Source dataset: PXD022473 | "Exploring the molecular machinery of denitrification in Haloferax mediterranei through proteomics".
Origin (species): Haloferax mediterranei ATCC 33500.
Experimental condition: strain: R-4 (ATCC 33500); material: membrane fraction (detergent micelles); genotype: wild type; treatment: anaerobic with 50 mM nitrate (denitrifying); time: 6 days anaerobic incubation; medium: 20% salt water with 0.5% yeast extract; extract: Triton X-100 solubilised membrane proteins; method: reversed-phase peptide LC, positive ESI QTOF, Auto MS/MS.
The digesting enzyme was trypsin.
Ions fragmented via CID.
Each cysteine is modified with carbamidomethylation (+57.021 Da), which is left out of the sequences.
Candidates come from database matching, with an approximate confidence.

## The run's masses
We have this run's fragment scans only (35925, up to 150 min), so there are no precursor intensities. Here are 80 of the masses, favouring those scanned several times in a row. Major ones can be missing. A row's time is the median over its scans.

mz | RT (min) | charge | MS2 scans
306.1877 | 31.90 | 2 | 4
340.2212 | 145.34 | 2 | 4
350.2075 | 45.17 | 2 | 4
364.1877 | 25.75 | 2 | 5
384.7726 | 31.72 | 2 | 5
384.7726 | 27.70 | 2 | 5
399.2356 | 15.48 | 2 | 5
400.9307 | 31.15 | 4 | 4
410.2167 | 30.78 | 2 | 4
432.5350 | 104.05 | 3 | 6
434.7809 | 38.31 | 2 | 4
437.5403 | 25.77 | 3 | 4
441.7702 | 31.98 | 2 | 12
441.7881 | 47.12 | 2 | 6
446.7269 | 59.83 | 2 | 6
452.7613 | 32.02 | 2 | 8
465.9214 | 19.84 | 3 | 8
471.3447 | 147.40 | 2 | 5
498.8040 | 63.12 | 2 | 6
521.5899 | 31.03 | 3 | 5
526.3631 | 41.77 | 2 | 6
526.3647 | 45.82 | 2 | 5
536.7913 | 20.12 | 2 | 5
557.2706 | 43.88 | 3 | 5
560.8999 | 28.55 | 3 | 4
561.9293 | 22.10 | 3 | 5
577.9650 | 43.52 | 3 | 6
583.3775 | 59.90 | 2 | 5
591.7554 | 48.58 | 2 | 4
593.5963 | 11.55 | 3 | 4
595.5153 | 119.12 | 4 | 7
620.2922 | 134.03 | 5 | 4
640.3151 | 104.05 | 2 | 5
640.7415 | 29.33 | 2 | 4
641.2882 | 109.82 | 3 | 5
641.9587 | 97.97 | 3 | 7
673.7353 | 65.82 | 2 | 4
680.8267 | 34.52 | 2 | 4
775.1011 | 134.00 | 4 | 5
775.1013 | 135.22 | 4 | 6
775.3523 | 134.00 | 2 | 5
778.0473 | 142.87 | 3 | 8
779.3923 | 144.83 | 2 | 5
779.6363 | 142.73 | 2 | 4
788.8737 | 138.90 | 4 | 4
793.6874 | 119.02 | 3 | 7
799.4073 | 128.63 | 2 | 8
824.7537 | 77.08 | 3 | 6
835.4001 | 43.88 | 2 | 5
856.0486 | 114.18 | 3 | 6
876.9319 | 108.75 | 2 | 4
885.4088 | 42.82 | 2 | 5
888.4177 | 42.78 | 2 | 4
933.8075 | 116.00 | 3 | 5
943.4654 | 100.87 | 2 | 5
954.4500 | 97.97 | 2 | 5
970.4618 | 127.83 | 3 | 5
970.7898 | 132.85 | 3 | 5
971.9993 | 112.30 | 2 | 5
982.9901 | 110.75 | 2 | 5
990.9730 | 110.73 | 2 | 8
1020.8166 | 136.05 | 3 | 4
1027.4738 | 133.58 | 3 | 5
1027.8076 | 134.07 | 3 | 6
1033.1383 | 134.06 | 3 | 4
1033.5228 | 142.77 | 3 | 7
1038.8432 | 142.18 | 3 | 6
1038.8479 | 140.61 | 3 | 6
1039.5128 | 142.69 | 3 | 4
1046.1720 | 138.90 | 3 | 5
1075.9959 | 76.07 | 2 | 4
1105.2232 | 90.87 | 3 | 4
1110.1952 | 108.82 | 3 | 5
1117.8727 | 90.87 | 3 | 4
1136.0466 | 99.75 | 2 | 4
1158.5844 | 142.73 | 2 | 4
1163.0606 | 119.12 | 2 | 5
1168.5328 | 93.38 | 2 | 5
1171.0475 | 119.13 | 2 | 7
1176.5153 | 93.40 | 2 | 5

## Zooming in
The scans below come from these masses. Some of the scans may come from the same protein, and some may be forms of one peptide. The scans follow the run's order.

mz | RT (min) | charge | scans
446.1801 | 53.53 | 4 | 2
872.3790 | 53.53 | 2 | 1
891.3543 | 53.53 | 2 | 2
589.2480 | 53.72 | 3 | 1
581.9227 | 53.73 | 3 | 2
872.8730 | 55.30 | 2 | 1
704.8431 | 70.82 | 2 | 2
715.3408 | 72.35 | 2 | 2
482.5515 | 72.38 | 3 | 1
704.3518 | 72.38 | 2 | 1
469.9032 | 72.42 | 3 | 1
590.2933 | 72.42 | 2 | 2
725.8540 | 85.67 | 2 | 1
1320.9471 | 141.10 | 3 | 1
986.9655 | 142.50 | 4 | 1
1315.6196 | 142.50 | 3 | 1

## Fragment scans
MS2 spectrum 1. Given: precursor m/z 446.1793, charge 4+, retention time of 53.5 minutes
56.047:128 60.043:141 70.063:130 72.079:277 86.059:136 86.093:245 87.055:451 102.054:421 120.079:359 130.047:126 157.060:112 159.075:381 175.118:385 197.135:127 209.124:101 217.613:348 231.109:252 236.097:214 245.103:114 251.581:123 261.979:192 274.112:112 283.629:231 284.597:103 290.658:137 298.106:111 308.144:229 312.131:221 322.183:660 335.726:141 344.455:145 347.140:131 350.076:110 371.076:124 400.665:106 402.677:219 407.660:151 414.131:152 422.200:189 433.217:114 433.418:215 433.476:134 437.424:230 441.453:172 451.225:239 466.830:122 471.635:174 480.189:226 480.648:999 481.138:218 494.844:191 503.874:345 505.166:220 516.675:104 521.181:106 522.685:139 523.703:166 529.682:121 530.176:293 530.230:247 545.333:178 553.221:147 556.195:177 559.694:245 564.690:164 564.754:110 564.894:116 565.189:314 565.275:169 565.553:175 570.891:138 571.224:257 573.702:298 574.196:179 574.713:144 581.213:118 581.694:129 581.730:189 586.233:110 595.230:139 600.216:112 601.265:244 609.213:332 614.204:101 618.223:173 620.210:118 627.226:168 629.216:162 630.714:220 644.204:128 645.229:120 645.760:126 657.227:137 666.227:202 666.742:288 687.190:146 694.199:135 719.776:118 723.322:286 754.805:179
Ions assigned: y1 +R 175.118 | y2 +F 322.183 | y3 +E 451.225 | y4 +N 565.275 | y11^2+ 645.760 | y13^2+ +AF 754.805 | b2 +AS 159.075 | y3-H2O 433.217 | S immonium 60.043 | V immonium 72.079 | N immonium 87.055 | E immonium 102.054 | F immonium 120.079
Putative peptide: ASDAFEGEDVSANEFR with a calcium ion in place of two protons (+37.947 Da); the site is not settled, about even
Protein: Poly(3-hydroxyalkanoate) polymerase subunit PhaE (phaE, I3R9Z3), if the peptide is right

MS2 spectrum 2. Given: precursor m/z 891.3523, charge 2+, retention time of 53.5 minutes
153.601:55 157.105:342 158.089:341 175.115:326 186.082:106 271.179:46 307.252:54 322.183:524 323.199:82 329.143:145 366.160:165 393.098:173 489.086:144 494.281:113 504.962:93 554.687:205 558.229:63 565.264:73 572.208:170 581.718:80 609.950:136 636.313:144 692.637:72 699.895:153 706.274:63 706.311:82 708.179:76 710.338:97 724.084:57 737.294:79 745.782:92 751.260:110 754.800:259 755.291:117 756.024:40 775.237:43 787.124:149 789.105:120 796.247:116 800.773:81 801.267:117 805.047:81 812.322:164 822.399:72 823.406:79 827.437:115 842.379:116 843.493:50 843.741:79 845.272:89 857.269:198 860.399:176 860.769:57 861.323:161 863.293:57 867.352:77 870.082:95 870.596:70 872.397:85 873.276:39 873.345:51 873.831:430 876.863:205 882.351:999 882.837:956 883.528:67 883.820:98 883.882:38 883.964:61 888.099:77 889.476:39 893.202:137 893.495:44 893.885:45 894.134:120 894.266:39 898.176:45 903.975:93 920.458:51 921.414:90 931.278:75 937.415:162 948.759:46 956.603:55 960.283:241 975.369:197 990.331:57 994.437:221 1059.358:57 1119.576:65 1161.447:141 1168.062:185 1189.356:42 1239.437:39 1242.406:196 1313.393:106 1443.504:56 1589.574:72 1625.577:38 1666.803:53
Ions assigned: y2 +FR 322.183 | y4 +NE 565.264 | y5 +A 636.313 | y7 +VS 822.399 | y8 +D(ca) 975.369 | y10 +GE 1161.447 | y13^2+ +AFE 754.800 | y14^2+ +D 812.322 | b9 960.283 | b10 +V 1059.358 | y6-NH3 706.311 | y13-H2O^2+ 745.782 | b14-NH3 1443.504 | b15-H2O 1589.574 | precursor-H2O^2+ 882.351 | precursor-NH3^2+ 882.837
Putative peptide: ASDAFEGEDVSANEFR + a calcium ion in place of two protons (+37.947 Da) (site open), highly likely
Protein: Poly(3-hydroxyalkanoate) polymerase subunit PhaE (phaE, I3R9Z3)

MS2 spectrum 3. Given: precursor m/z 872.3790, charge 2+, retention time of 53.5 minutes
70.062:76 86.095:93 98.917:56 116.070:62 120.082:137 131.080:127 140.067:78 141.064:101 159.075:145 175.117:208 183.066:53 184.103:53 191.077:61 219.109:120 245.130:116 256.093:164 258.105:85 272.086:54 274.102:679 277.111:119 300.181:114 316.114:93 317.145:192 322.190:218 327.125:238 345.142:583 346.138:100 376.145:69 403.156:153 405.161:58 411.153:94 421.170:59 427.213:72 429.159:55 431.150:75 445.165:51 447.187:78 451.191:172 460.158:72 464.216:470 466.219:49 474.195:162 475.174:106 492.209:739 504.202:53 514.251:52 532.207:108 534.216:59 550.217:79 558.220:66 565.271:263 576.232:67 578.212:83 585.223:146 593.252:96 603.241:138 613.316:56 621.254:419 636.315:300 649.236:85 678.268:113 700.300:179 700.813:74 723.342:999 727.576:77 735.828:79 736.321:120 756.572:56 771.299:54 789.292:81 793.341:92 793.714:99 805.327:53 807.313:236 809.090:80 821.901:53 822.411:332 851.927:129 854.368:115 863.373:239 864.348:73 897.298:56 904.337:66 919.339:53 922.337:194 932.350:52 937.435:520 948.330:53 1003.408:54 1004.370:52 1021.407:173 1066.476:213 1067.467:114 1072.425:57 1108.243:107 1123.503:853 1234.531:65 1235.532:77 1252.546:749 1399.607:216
Compared with scan 2, this peptide measures about 37.95 Da lighter. The peaks in common include scan 2's y2, y4, y5 and y7. Moved by the same mass, divided by the ion's charge: that scan's b9 to 922.337, b10 to 1021.407, y8 to 937.435, y10 to 1123.503, y13^2+ to 735.828.
Ions assigned: y1 +R 175.117 | y2 +F 322.190 | y4 +NE 565.271 | y5 +A 636.315 | y6 +S 723.342 | y7 +V 822.411 | y8 +D 937.435 | y9 +E 1066.476 | y10 +G 1123.503 | y11 +E 1252.546 | y12 +F 1399.607 | y12^2+ 700.300 | y13^2+ +A 735.828 | y14^2+ +D 793.341 | b2 +AS 159.075 | b3 +D 274.102 | b4 +A 345.142 | b5 +F 492.209 | b6 +E 621.254 | b7 +G 678.268 | b8 +E 807.313 | b9 +D 922.337 | b10 +V 1021.407 | y11-H2O 1234.531 | y11-NH3 1235.532 | b2-H2O 141.064 | b3-H2O 256.093 | b4-H2O 327.125 | b5-H2O 474.195 | b6-H2O 603.241 | b8-H2O 789.292 | b9-H2O 904.337 | b10-H2O 1003.408 | a2 131.080 | a4 317.145 | a5 464.216 | a6 593.252 | precursor-H2O^2+ 863.373 | internal-EGE 316.114 | internal-SDAF 421.170 | F immonium 120.082
Putative peptide: ASDAFEGEDVSANEFR, almost certain
Protein: Poly(3-hydroxyalkanoate) polymerase subunit PhaE (phaE, I3R9Z3)

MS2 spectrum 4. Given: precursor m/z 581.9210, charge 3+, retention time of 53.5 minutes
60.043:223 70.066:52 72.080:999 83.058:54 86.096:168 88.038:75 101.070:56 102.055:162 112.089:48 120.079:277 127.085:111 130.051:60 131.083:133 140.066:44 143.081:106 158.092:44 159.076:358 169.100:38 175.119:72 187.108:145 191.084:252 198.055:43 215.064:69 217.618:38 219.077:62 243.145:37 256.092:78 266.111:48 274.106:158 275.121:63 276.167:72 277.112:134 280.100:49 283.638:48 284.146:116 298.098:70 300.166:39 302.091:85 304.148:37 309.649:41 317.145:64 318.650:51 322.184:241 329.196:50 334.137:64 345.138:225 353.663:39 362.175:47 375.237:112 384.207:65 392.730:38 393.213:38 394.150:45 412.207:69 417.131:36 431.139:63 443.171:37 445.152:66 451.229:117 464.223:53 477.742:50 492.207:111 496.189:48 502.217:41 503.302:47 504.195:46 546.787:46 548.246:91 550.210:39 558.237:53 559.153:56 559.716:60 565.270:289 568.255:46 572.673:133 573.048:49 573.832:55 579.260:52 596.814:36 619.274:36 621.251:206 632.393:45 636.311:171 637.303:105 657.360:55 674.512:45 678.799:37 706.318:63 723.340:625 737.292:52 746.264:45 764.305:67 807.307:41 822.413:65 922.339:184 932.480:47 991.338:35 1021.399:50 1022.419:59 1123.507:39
Same neutral mass as scan 3, at another charge and at about the same time. Recurring here: that scan's b10, y1, y2, y4, y5, y6, y7 and y10.
Ions assigned: y1 +R 175.119 | y2 +F 322.184 | y3 +E 451.229 | y4 +N 565.270 | y5 +A 636.311 | y6 +S 723.340 | y6^2+ 362.175 | y7 +V 822.413 | y10 +GED 1123.507 | y15^3+ 558.237 | b2 +AS 159.076 | b3 +D 274.106 | b4 +A 345.138 | b5 +F 492.207 | b6 +E 621.251 | b8 +GE 807.307 | b9 +D 922.339 | b10 +V 1021.399 | y1-NH3 158.092 | y4-NH3 548.246 | y5-NH3 619.274 | y5-H2O^2+ 309.649 | y6-NH3 706.318 | y6-NH3^2+ 353.663 | b3-H2O 256.092 | a2 131.083 | a4 317.145 | internal-VS 187.108 | internal-DAF 334.137 | internal-EGED 431.139 | S immonium 60.043 | V immonium 72.080 | D immonium 88.038 | E immonium 102.055 | F immonium 120.079
Putative peptide: ASDAFEGEDVSANEFR, almost certain
Protein: Poly(3-hydroxyalkanoate) polymerase subunit PhaE (phaE, I3R9Z3)

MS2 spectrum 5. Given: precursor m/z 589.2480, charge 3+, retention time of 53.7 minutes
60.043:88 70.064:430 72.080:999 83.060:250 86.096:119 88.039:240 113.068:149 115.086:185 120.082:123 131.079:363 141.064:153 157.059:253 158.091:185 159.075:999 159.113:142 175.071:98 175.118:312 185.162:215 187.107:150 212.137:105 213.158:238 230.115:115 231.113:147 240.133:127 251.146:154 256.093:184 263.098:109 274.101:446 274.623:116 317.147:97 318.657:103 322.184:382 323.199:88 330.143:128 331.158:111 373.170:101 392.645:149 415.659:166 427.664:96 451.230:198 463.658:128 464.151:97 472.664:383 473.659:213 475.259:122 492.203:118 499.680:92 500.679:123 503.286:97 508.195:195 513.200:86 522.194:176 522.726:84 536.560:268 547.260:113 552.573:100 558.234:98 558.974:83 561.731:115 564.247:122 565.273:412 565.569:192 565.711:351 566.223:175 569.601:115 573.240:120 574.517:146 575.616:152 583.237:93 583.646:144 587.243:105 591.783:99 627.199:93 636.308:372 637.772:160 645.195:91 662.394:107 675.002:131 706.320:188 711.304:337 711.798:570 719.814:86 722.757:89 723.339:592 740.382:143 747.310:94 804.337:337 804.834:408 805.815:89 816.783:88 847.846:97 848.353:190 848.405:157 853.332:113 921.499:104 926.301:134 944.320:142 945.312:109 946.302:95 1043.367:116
Against scan 3, the neutral mass is about 21.98 Da heavier. The peaks in common include scan 3's b2, b3, b5, y1, y2, y4, y5 and y6. Moved by the same mass, divided by the ion's charge: that scan's b9 to 944.320, y12^2+ to 711.304, y14^2+ to 804.337.
Ions assigned: y1 +R 175.118 | y2 +F 322.184 | y3 +E 451.230 | y4 +N 565.273 | y5 +A 636.308 | y5^2+ 318.657 | y6 +S 723.339 | y10^2+ 573.240 | y11^2+ +E 637.772 | y12^2+ +F 711.304 | y14^2+ +DA 804.337 | y15^2+ +S 847.846 | y15^3+ 565.569 | b2 +AS 159.075 | b3 +D 274.101 | b5 +AF 492.203 | b9 944.320 | y1-NH3 158.091 | y4-H2O 547.260 | y4-NH3^2+ 274.623 | y6-NH3 706.320 | y10-H2O^2+ 564.247 | b2-H2O 141.064 | b3-H2O 256.093 | b9-H2O 926.301 | a2 131.079 | precursor-H2O^3+ 583.237 | internal-VS-CO 159.113 | internal-VS 187.107 | internal-DVSA 373.170 | V immonium 72.080 | D immonium 88.039 | F immonium 120.082 | y14^2+ isotope 804.834 | y15^2+ isotope 848.353
Putative peptide: ASDAFEGEDVSANEFR plus a sodium ion in place of a proton (+21.982 Da), site not determined, highly likely
Protein: Poly(3-hydroxyalkanoate) polymerase subunit PhaE (phaE, I3R9Z3)

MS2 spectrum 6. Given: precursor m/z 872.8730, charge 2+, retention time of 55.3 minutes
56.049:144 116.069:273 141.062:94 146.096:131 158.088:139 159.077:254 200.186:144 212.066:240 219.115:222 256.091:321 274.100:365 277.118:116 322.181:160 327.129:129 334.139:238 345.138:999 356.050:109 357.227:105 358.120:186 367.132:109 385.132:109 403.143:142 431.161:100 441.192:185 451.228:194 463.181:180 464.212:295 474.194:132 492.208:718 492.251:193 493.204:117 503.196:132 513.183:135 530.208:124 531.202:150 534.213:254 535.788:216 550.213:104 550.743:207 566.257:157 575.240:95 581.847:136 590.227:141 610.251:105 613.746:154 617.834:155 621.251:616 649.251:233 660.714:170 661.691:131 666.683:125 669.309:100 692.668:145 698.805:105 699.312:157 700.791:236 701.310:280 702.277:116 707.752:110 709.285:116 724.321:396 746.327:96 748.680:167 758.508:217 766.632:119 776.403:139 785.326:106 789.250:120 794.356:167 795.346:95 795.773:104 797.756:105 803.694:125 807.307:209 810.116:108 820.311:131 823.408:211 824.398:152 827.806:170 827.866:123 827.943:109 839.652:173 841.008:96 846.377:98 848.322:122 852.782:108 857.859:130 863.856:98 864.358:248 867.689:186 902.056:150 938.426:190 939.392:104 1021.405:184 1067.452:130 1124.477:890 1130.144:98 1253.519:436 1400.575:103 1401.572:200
Against scan 3, the neutral mass is about 0.99 Da heavier. Shared peaks include scan 3's b2, b3, b4, b5, b6, b8, b10 and y2. Moved by the same mass: scan 3's y4 to 566.257, y6 to 724.321, y7 to 823.408, y8 to 938.426, y9 to 1067.452.
Ions assigned: y2 +FR 322.181 | y3 +E 451.228 | y4 +N(deam) 566.257 | y6 +SA 724.321 | y7 +V 823.408 | y8 +D 938.426 | y9 +E 1067.452 | y10 +G 1124.477 | y11 +E 1253.519 | y12 +F 1400.575 | y12^2+ 700.791 | b2 +AS 159.077 | b3 +D 274.100 | b4 +A 345.138 | b5 +F 492.208 | b6 +E 621.251 | b8 +GE 807.307 | b10 +DV 1021.405 | y14-NH3^2+ 785.326 | b3-H2O 256.091 | b4-H2O 327.129 | b5-H2O 474.194 | a5 464.212 | precursor-H2O^2+ 863.856 | precursor-NH3^2+ 864.358 | internal-FE 277.118 | internal-DAF 334.139 | internal-SAN(deam)E 403.143 | internal-DAFE 463.181
Putative peptide: ASDAFEGEDVSAN(deam)EFR, almost certain
Protein: Poly(3-hydroxyalkanoate) polymerase subunit PhaE (phaE, I3R9Z3)

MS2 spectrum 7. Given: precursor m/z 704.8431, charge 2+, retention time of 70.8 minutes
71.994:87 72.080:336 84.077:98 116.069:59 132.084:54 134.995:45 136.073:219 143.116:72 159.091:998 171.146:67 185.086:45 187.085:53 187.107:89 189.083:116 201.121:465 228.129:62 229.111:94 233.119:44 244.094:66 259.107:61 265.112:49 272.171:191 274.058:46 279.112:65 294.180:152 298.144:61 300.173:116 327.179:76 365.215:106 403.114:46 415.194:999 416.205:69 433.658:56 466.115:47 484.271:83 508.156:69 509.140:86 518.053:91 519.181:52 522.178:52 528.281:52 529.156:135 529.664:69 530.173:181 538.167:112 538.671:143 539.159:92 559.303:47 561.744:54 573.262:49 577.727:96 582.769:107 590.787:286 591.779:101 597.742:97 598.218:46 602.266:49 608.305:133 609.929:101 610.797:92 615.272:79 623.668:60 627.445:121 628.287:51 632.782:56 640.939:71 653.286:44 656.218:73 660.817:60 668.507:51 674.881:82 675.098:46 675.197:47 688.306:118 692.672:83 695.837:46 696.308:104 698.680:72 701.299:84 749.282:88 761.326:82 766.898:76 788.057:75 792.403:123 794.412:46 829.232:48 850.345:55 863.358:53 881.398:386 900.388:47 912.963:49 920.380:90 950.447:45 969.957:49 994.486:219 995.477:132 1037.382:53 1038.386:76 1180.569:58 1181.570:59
Ions assigned: y2 +FK 294.180 | y3 +A 365.215 | y5 +NE 608.305 | y8 +N(deam)SA 881.398 | y9 +L 994.486 | y10 +W 1180.569 | y10^2+ 590.787 | b3 +DIW 415.194 | b4 +L 528.281 | a2 201.121 | precursor-H2O^2+ 695.837 | W immonium 159.091 | y10 isotope 1181.570
Putative peptide: DIWLN(deam)SANEAFK, highly likely
Protein: Poly(3-hydroxyalkanoate) polymerase subunit PhaE (phaE, I3R9Z3)

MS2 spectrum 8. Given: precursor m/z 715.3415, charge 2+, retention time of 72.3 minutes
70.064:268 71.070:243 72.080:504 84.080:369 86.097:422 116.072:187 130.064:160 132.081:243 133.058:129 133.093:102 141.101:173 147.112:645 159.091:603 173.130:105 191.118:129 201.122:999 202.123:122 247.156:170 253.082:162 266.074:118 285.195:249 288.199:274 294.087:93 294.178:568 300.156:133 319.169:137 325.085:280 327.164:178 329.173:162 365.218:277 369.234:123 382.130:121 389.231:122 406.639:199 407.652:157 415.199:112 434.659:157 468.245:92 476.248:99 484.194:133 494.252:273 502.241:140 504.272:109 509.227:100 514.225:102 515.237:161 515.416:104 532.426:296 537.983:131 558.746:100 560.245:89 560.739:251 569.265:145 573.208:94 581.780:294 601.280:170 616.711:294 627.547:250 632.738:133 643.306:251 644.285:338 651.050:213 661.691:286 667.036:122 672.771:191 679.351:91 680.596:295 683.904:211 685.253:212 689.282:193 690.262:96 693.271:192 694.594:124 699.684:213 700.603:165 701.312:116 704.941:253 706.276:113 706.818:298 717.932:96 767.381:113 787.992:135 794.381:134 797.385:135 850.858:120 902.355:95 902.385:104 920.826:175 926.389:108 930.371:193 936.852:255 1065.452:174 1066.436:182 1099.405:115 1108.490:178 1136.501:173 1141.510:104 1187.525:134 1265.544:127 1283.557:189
Relative to scan 7, the neutral mass is about 21.00 Da heavier. Recurring here: that scan's b3, y2 and y3. Moved by the same mass, divided by the ion's charge: scan 7's y8 to 902.385, y10^2+ to 601.280.
Ions assigned: y1 +K 147.112 | y2 +F 294.178 | y3 +A 365.218 | y6 +ANE(na) 701.312 | y8 +NS 902.385 | y10^2+ +WL 601.280 | b3 +DIW 415.199 | b9 1065.452 | b10 +A 1136.501 | b11 +F 1283.557 | b11-H2O 1265.544 | a2 201.122 | a10 1108.490 | precursor-NH3^2+ 706.818 | K-NH3 immonium 84.080 | L/I immonium 86.097 | W immonium 159.091 | a2 isotope 202.123
Putative peptide: DIWLNSANEAFK plus a sodium ion in place of a proton (+21.982 Da), site not determined, highly likely
Protein: Poly(3-hydroxyalkanoate) polymerase subunit PhaE (phaE, I3R9Z3)

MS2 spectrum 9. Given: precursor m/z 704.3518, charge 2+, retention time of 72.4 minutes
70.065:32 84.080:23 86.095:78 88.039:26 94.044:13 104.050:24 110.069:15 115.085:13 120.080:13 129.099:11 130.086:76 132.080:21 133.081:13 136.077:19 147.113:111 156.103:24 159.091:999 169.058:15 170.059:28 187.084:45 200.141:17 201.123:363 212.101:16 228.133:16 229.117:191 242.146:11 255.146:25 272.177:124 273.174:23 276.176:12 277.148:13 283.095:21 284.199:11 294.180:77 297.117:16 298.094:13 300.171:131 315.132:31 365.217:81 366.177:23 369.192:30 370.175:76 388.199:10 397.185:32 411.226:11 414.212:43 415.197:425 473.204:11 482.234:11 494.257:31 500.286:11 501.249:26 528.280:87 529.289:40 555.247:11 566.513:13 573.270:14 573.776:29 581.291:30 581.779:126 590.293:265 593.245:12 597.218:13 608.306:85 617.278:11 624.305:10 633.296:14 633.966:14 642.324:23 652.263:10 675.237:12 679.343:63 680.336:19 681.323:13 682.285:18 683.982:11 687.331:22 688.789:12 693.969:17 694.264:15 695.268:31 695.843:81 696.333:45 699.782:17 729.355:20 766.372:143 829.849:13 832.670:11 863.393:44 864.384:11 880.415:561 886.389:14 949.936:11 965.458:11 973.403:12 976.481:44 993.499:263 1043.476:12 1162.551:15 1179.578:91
Compared with scan 7, this peptide measures about 0.98 Da lighter. Shared peaks include that scan's b3, b4, y2, y3 and y5. Moved by the same mass, divided by the ion's charge: that scan's y8 to 880.415, y9 to 993.499, y10 to 1179.578, y10^2+ to 590.293.
Ions assigned: y1 +K 147.113 | y2 +F 294.180 | y3 +A 365.217 | y4 +E 494.257 | y5 +N 608.306 | y6 +A 679.343 | y7 +S 766.372 | y8 +N 880.415 | y9 +L 993.499 | y10 +W 1179.578 | y10^2+ 590.293 | b2 +DI 229.117 | b3 +W 415.197 | b4 +L 528.280 | b5 +N 642.324 | b6 +S 729.355 | b9 +ANE 1043.476 | y1-NH3 130.086 | y8-NH3 863.393 | y9-NH3 976.481 | y10-NH3 1162.551 | y10-H2O^2+ 581.291 | y10-NH3^2+ 581.779 | b3-H2O 397.185 | a1 88.039 | a2 201.123 | a4 500.286 | internal-LN-CO 200.141 | internal-LN 228.133 | internal-IW-CO 272.177 | internal-ANE-H2O 297.117 | internal-IW 300.171 | internal-ANE 315.132 | internal-WLN 414.212 | K-NH3 immonium 84.080 | L/I immonium 86.095 | F immonium 120.080 | W immonium 159.091
Putative peptide: DIWLNSANEAFK, almost certain
Protein: Poly(3-hydroxyalkanoate) polymerase subunit PhaE (phaE, I3R9Z3)

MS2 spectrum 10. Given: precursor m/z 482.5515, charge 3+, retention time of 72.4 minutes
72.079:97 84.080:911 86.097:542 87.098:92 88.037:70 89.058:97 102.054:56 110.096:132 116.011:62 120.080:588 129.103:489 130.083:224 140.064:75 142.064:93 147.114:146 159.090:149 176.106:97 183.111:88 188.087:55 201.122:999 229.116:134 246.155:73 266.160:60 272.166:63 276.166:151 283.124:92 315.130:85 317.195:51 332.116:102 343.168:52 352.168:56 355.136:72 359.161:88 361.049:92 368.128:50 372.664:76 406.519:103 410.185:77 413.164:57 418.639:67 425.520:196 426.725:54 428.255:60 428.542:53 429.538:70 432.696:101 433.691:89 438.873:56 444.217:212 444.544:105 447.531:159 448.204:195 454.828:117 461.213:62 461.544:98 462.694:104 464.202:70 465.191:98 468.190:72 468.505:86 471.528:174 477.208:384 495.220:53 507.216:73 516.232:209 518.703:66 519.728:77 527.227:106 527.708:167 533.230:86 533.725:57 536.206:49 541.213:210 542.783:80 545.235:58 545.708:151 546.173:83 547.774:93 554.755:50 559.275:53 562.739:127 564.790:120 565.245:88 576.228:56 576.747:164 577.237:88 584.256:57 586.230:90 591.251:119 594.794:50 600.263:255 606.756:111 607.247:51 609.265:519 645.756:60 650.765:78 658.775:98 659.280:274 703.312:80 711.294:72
Ions assigned: none made
Putative peptide: no reliable match

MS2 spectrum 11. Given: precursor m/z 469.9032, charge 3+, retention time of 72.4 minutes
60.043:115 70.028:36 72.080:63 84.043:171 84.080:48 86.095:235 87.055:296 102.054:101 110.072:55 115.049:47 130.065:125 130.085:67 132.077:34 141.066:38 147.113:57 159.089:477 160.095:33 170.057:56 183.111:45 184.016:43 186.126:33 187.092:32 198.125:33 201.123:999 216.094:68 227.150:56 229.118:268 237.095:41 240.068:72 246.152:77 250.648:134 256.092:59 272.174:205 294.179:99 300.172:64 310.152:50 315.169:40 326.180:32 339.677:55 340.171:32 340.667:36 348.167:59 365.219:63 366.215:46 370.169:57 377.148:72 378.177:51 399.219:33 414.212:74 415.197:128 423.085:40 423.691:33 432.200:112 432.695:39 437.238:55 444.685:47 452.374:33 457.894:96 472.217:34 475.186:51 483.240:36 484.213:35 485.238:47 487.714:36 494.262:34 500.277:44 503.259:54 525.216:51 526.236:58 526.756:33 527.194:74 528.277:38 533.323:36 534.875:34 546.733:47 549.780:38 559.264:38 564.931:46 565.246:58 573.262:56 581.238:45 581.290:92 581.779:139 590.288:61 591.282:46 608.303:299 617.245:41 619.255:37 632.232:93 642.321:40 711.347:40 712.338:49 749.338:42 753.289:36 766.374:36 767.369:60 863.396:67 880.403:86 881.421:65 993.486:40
Same neutral mass as scan 9, in a different charge state and at about the same time. The peaks in common include that scan's y2, y3, y4, y5, y7, y8, y9 and y10^2+.
Ions assigned: y1 +K 147.113 | y2 +F 294.179 | y3 +A 365.219 | y3^2+ 183.111 | y4 +E 494.262 | y5 +N 608.303 | y6^2+ +A 340.171 | y7 +S 766.374 | y8 +N 880.403 | y9 +L 993.486 | y10^2+ +W 590.288 | b2 +DI 229.118 | b3 +W 415.197 | b4 +L 528.277 | b5 +N 642.321 | y1-NH3 130.085 | y5-NH3 591.282 | y7-NH3 749.338 | y8-NH3 863.396 | y8-NH3^2+ 432.200 | y10-H2O^2+ 581.290 | y10-NH3^2+ 581.779 | b6-H2O 711.347 | b6-NH3 712.338 | a2 201.123 | internal-WLN 414.212 | E-H2O immonium 84.043 | K-NH3 immonium 84.080 | L/I immonium 86.095 | N immonium 87.055 | E immonium 102.054 | W immonium 159.089 | W immonium isotope 160.095
Putative peptide: DIWLNSANEAFK, almost certain
Protein: Poly(3-hydroxyalkanoate) polymerase subunit PhaE (phaE, I3R9Z3)

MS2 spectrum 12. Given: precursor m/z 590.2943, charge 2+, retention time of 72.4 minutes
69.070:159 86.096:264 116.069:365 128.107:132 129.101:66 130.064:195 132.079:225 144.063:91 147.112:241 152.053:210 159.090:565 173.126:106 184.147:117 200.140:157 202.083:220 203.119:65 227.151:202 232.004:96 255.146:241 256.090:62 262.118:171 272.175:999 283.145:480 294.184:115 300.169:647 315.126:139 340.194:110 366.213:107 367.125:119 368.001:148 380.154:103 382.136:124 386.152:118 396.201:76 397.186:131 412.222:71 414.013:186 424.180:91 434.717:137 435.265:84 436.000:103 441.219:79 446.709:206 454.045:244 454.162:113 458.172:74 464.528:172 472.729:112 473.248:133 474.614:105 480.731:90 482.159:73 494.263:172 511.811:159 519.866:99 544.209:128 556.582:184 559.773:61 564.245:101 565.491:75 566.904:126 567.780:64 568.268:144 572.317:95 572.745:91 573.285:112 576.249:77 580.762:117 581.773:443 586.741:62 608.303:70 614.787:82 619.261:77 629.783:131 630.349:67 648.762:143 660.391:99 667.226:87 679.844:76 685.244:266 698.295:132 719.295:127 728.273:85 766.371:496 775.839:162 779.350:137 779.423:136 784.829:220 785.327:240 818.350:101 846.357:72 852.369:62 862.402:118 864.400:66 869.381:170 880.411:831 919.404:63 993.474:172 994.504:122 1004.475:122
Against scan 11, the neutral mass is about 228.11 Da lighter. The peaks in common include scan 11's y1, y2, y4, y5, y7 and y8. Moved by the same mass: scan 11's b4 to 300.169 (b2 here).
Ions assigned: y1 +K 147.112 | y2 +F 294.184 | y4 +EA 494.263 | y5 +N 608.303 | y7 +SA 766.371 | y8 +N 880.411 | b2 +WL 300.169 | y1-H2O 129.101 | y8-H2O 862.402 | b3-H2O 396.201 | b3-NH3 397.186 | b8-NH3 869.381 | a2 272.175 | precursor-NH3^2+ 581.773 | L/I immonium 86.096 | W immonium 159.090
Putative peptide: WLNSANEAFK, almost certain
Protein: Poly(3-hydroxyalkanoate) polymerase subunit PhaE (phaE, I3R9Z3)

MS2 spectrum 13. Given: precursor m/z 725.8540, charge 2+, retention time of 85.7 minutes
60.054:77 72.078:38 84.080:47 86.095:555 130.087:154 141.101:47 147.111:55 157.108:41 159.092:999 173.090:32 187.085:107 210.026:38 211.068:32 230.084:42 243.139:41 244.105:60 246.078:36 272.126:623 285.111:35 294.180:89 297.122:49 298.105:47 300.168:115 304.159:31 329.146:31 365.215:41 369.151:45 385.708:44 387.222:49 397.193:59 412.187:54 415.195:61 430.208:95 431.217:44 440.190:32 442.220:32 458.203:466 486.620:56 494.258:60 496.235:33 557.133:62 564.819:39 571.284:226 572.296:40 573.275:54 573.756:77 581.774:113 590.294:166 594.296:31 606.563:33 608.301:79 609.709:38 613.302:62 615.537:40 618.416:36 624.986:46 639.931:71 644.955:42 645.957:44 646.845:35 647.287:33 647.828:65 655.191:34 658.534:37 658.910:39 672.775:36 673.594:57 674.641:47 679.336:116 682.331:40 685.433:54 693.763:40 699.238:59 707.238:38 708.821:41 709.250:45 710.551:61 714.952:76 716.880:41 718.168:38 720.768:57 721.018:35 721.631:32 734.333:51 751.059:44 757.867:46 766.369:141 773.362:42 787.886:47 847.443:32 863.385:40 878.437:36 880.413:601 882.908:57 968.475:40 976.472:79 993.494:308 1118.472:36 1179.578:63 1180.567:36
Relative to scan 9, the neutral mass is about 43.00 Da heavier. Shared peaks include scan 9's y4, y5, y6, y7, y8, y9, y10 and y10^2+. Moved by the same mass: that scan's b2 to 272.126, b3 to 458.203, b4 to 571.284.
Ions assigned: y1 +K 147.111 | y2 +F 294.180 | y3 +A 365.215 | y4 +E 494.258 | y5 +N 608.301 | y6 +A 679.336 | y7 +S 766.369 | y8 +N 880.413 | y9 +L 993.494 | y10 +W 1179.578 | y10^2+ 590.294 | y11^2+ +I 646.845 | b2 +(carb)-DI 272.126 | b3 +W 458.203 | b4 +L 571.284 | y1-NH3 130.087 | y8-NH3 863.385 | y9-NH3 976.472 | y10-NH3^2+ 581.774 | b3-H2O 440.190 | a3 430.208 | internal-IW 300.168 | K-NH3 immonium 84.080 | L/I immonium 86.095 | W immonium 159.092
Putative peptide: (carb)-DIWLNSANEAFK, highly likely
Protein: Poly(3-hydroxyalkanoate) polymerase subunit PhaE (phaE, I3R9Z3)

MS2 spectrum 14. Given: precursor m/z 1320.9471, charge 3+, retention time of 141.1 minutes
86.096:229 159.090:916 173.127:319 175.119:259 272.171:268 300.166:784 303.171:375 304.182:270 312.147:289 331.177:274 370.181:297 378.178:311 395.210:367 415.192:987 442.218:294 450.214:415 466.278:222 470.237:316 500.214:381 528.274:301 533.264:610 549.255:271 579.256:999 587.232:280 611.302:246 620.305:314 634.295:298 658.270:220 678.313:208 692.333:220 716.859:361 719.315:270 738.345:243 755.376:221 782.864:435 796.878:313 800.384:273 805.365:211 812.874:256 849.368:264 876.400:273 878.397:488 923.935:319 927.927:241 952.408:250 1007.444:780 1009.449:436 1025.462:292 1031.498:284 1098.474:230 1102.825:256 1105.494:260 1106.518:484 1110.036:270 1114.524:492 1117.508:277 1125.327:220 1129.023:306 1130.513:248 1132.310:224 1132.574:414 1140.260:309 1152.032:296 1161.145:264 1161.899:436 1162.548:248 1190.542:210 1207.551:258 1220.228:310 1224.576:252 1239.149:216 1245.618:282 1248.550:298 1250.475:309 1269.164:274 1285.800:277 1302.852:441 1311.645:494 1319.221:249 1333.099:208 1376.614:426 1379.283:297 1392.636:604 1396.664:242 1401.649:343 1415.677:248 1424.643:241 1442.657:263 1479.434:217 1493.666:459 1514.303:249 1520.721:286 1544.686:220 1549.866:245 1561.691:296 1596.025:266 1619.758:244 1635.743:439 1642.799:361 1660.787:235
Ions assigned: y1 +R 175.119 | y2 +Q 303.171 | y3 +M(ox) 450.214 | y4 +E 579.256 | y5 +L 692.333 | y7 +DA 878.397 | y8 +E 1007.444 | y9 +V 1106.518 | y10 +T 1207.551 | y12 +GQ 1392.636 | y13 +T 1493.666 | y14^2+ +A 782.864 | y15 +A 1635.743 | b3 +DIW 415.192 | b4 +L 528.274 | b7 +NSA 800.384 | b10 +NEA 1114.524 | b12^2+ +FK(carb) 716.859 | b13 +E 1561.691 | b14 +V 1660.787 | y10-NH3 1190.542 | y13-H2O^2+ 738.345 | b9-H2O 1025.462 | b12-NH3 1415.677 | b13-NH3 1544.686 | b14-H2O 1642.799 | L/I immonium 86.096 | W immonium 159.090
Putative peptide: DIWLNSANEAFK(carb)EVMGTSAFAAATGQTVEDALEM(ox)QR, highly likely
Protein: Poly(3-hydroxyalkanoate) polymerase subunit PhaE (phaE, I3R9Z3)

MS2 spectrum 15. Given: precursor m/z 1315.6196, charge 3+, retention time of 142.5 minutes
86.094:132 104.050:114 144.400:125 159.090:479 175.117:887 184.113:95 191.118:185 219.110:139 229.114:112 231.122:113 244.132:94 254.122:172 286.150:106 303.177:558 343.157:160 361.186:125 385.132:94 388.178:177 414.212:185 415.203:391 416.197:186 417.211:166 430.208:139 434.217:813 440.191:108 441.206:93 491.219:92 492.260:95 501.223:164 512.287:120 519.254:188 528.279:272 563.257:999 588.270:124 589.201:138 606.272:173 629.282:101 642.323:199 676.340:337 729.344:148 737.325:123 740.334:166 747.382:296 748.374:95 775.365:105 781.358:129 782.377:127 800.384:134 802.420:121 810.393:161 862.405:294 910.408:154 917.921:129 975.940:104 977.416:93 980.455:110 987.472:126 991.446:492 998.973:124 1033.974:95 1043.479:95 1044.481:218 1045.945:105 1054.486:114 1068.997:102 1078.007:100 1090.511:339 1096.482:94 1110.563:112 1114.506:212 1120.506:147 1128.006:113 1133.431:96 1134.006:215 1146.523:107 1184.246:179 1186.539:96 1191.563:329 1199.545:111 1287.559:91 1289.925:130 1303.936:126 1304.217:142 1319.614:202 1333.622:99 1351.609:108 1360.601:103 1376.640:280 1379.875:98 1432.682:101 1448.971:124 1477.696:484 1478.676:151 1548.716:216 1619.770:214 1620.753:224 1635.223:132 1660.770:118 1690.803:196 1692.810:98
Compared with scan 14, the neutral mass is about 15.98 Da lighter. Recurring here: scan 14's b3, b4, b7, b10, b14, y1 and y2. Moved by the same mass: scan 14's y5 to 676.340, y7 to 862.405, y8 to 991.446, y9 to 1090.511, y10 to 1191.563.
Ions assigned: y1 +R 175.117 | y2 +Q 303.177 | y3 +M 434.217 | y4 +E 563.257 | y5 +L 676.340 | y6 +A 747.382 | y7 +D 862.405 | y8 +E 991.446 | y9 +V 1090.511 | y10 +T 1191.563 | y11 +Q 1319.614 | y12 +G 1376.640 | y13 +T 1477.696 | y14 +A 1548.716 | y15 +A 1619.770 | y15^2+ 810.393 | y16 +A 1690.803 | b2 +DI 229.114 | b3 +W 415.203 | b4 +L 528.279 | b5 +N 642.323 | b6 +S 729.344 | b7 +A 800.384 | b9 +NE 1043.479 | b10 +A 1114.506 | b12 +FK(carb) 1432.682 | b13^2+ +E 781.358 | b14 +V 1660.770 | b19^2+ 1054.486 | b20^2+ +F 1128.006 | y2-NH3 286.150 | y21-NH3^2+ 1068.997 | y22-H2O^2+ 1134.006 | y25-H2O^2+ 1333.622 | b7-H2O 782.377 | internal-AF-CO 191.118 | internal-AF 219.110 | internal-AFAA 361.186 | internal-TGQT 388.178 | internal-WLN 414.212 | internal-EAFK(carb) 519.254 | L/I immonium 86.094 | M immonium 104.050 | W immonium 159.090
Putative peptide: DIWLNSANEAFK(carb)EVMGTSAFAAATGQTVEDALEMQR, highly likely
Protein: Poly(3-hydroxyalkanoate) polymerase subunit PhaE (phaE, I3R9Z3)

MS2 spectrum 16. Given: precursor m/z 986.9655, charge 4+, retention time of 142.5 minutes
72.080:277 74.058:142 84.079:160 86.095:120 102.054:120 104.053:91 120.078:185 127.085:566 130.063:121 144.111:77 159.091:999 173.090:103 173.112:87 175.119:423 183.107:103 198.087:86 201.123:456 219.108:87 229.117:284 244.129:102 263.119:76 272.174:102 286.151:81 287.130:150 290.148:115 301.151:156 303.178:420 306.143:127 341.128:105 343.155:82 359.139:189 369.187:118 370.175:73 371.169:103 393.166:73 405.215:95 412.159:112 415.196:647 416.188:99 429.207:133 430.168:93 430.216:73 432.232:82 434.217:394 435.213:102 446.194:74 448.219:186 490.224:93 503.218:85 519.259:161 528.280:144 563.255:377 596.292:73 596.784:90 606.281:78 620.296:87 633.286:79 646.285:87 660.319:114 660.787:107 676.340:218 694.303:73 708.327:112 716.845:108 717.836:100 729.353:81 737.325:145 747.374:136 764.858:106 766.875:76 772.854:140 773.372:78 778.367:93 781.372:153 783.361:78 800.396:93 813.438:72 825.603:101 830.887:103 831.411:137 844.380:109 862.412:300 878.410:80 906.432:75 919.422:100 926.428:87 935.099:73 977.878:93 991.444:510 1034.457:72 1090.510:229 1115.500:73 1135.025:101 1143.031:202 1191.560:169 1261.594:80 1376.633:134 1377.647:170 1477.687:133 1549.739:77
Same neutral mass as scan 15, in a different charge state and at about the same time. The peaks in common include scan 15's y5, y6, y7, y8, y9, y10, y12 and y13.
Ions assigned: y1 +R 175.119 | y2 +Q 303.178 | y3 +M 434.217 | y4 +E 563.255 | y5 +L 676.340 | y6 +A 747.374 | y7 +D 862.412 | y8 +E 991.444 | y9 +V 1090.510 | y10 +T 1191.560 | y10^2+ 596.292 | y11^2+ +Q 660.319 | y12 +G 1376.633 | y13 +T 1477.687 | y22^2+ 1143.031 | b2 +DI 229.117 | b3 +W 415.196 | b4 +L 528.280 | b6 +NS 729.353 | b7 +A 800.396 | b11 1261.594 | b12^2+ +K(carb) 716.845 | b13^2+ +E 781.372 | b14^2+ +V 830.887 | b26^2+ 1377.647 | y2-NH3 286.151 | b7-NH3 783.361 | b12-NH3^2+ 708.327 | b13-NH3^2+ 772.854 | a2 201.123 | internal-AT 173.090 | internal-AAT 244.129 | internal-AFA 290.148 | internal-K(carb)E 301.151 | internal-SAF 306.143 | internal-FK(carb)E 448.219 | V immonium 72.080 | L/I immonium 86.095 | E immonium 102.054 | M immonium 104.053 | F immonium 120.078 | W immonium 159.091
Putative peptide: DIWLNSANEAFK(carb)EVMGTSAFAAATGQTVEDALEMQR, highly likely
Protein: Poly(3-hydroxyalkanoate) polymerase subunit PhaE (phaE, I3R9Z3)

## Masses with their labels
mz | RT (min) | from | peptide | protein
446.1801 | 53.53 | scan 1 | ASDAFEGEDVSANEFR and a calcium ion in place of two protons (+37.947 Da), position not fixed by the fragments (only a guess) | phaE, if the peptide is right
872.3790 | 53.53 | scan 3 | ASDAFEGEDVSANEFR | phaE
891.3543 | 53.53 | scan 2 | ASDAFEGEDVSANEFR plus a calcium ion in place of two protons (+37.947 Da), site not determined | phaE
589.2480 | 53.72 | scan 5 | ASDAFEGEDVSANEFR and a sodium ion in place of a proton (+21.982 Da), position not fixed by the fragments | phaE
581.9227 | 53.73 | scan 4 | ASDAFEGEDVSANEFR | phaE
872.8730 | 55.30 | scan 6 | ASDAFEGEDVSAN(deam)EFR | phaE
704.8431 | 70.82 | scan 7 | DIWLN(deam)SANEAFK | phaE
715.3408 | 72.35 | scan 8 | DIWLNSANEAFK with a sodium ion in place of a proton (+21.982 Da); the site is not settled | phaE
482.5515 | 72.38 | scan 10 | unassigned | -
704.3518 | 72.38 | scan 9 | DIWLNSANEAFK | phaE
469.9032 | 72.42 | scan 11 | DIWLNSANEAFK | phaE
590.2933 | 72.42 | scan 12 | WLNSANEAFK | phaE
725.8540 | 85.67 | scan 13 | (carb)-DIWLNSANEAFK | phaE
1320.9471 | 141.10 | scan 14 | DIWLNSANEAFK(carb)EVMGTSAFAAATGQTVEDALEM(ox)QR | phaE
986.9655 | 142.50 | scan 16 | DIWLNSANEAFK(carb)EVMGTSAFAAATGQTVEDALEMQR | phaE
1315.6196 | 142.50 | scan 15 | DIWLNSANEAFK(carb)EVMGTSAFAAATGQTVEDALEMQR | phaE

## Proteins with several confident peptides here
- Scans 2, 3, 4, 5, 6, 7, 8, 9, 11, 12, 13, 14, 15 and 16: 4 peptides of Poly(3-hydroxyalkanoate) polymerase subunit PhaE (phaE, I3R9Z3). These scans cover residues 78-129 of its 182 residues. Scan 1 may belong here too.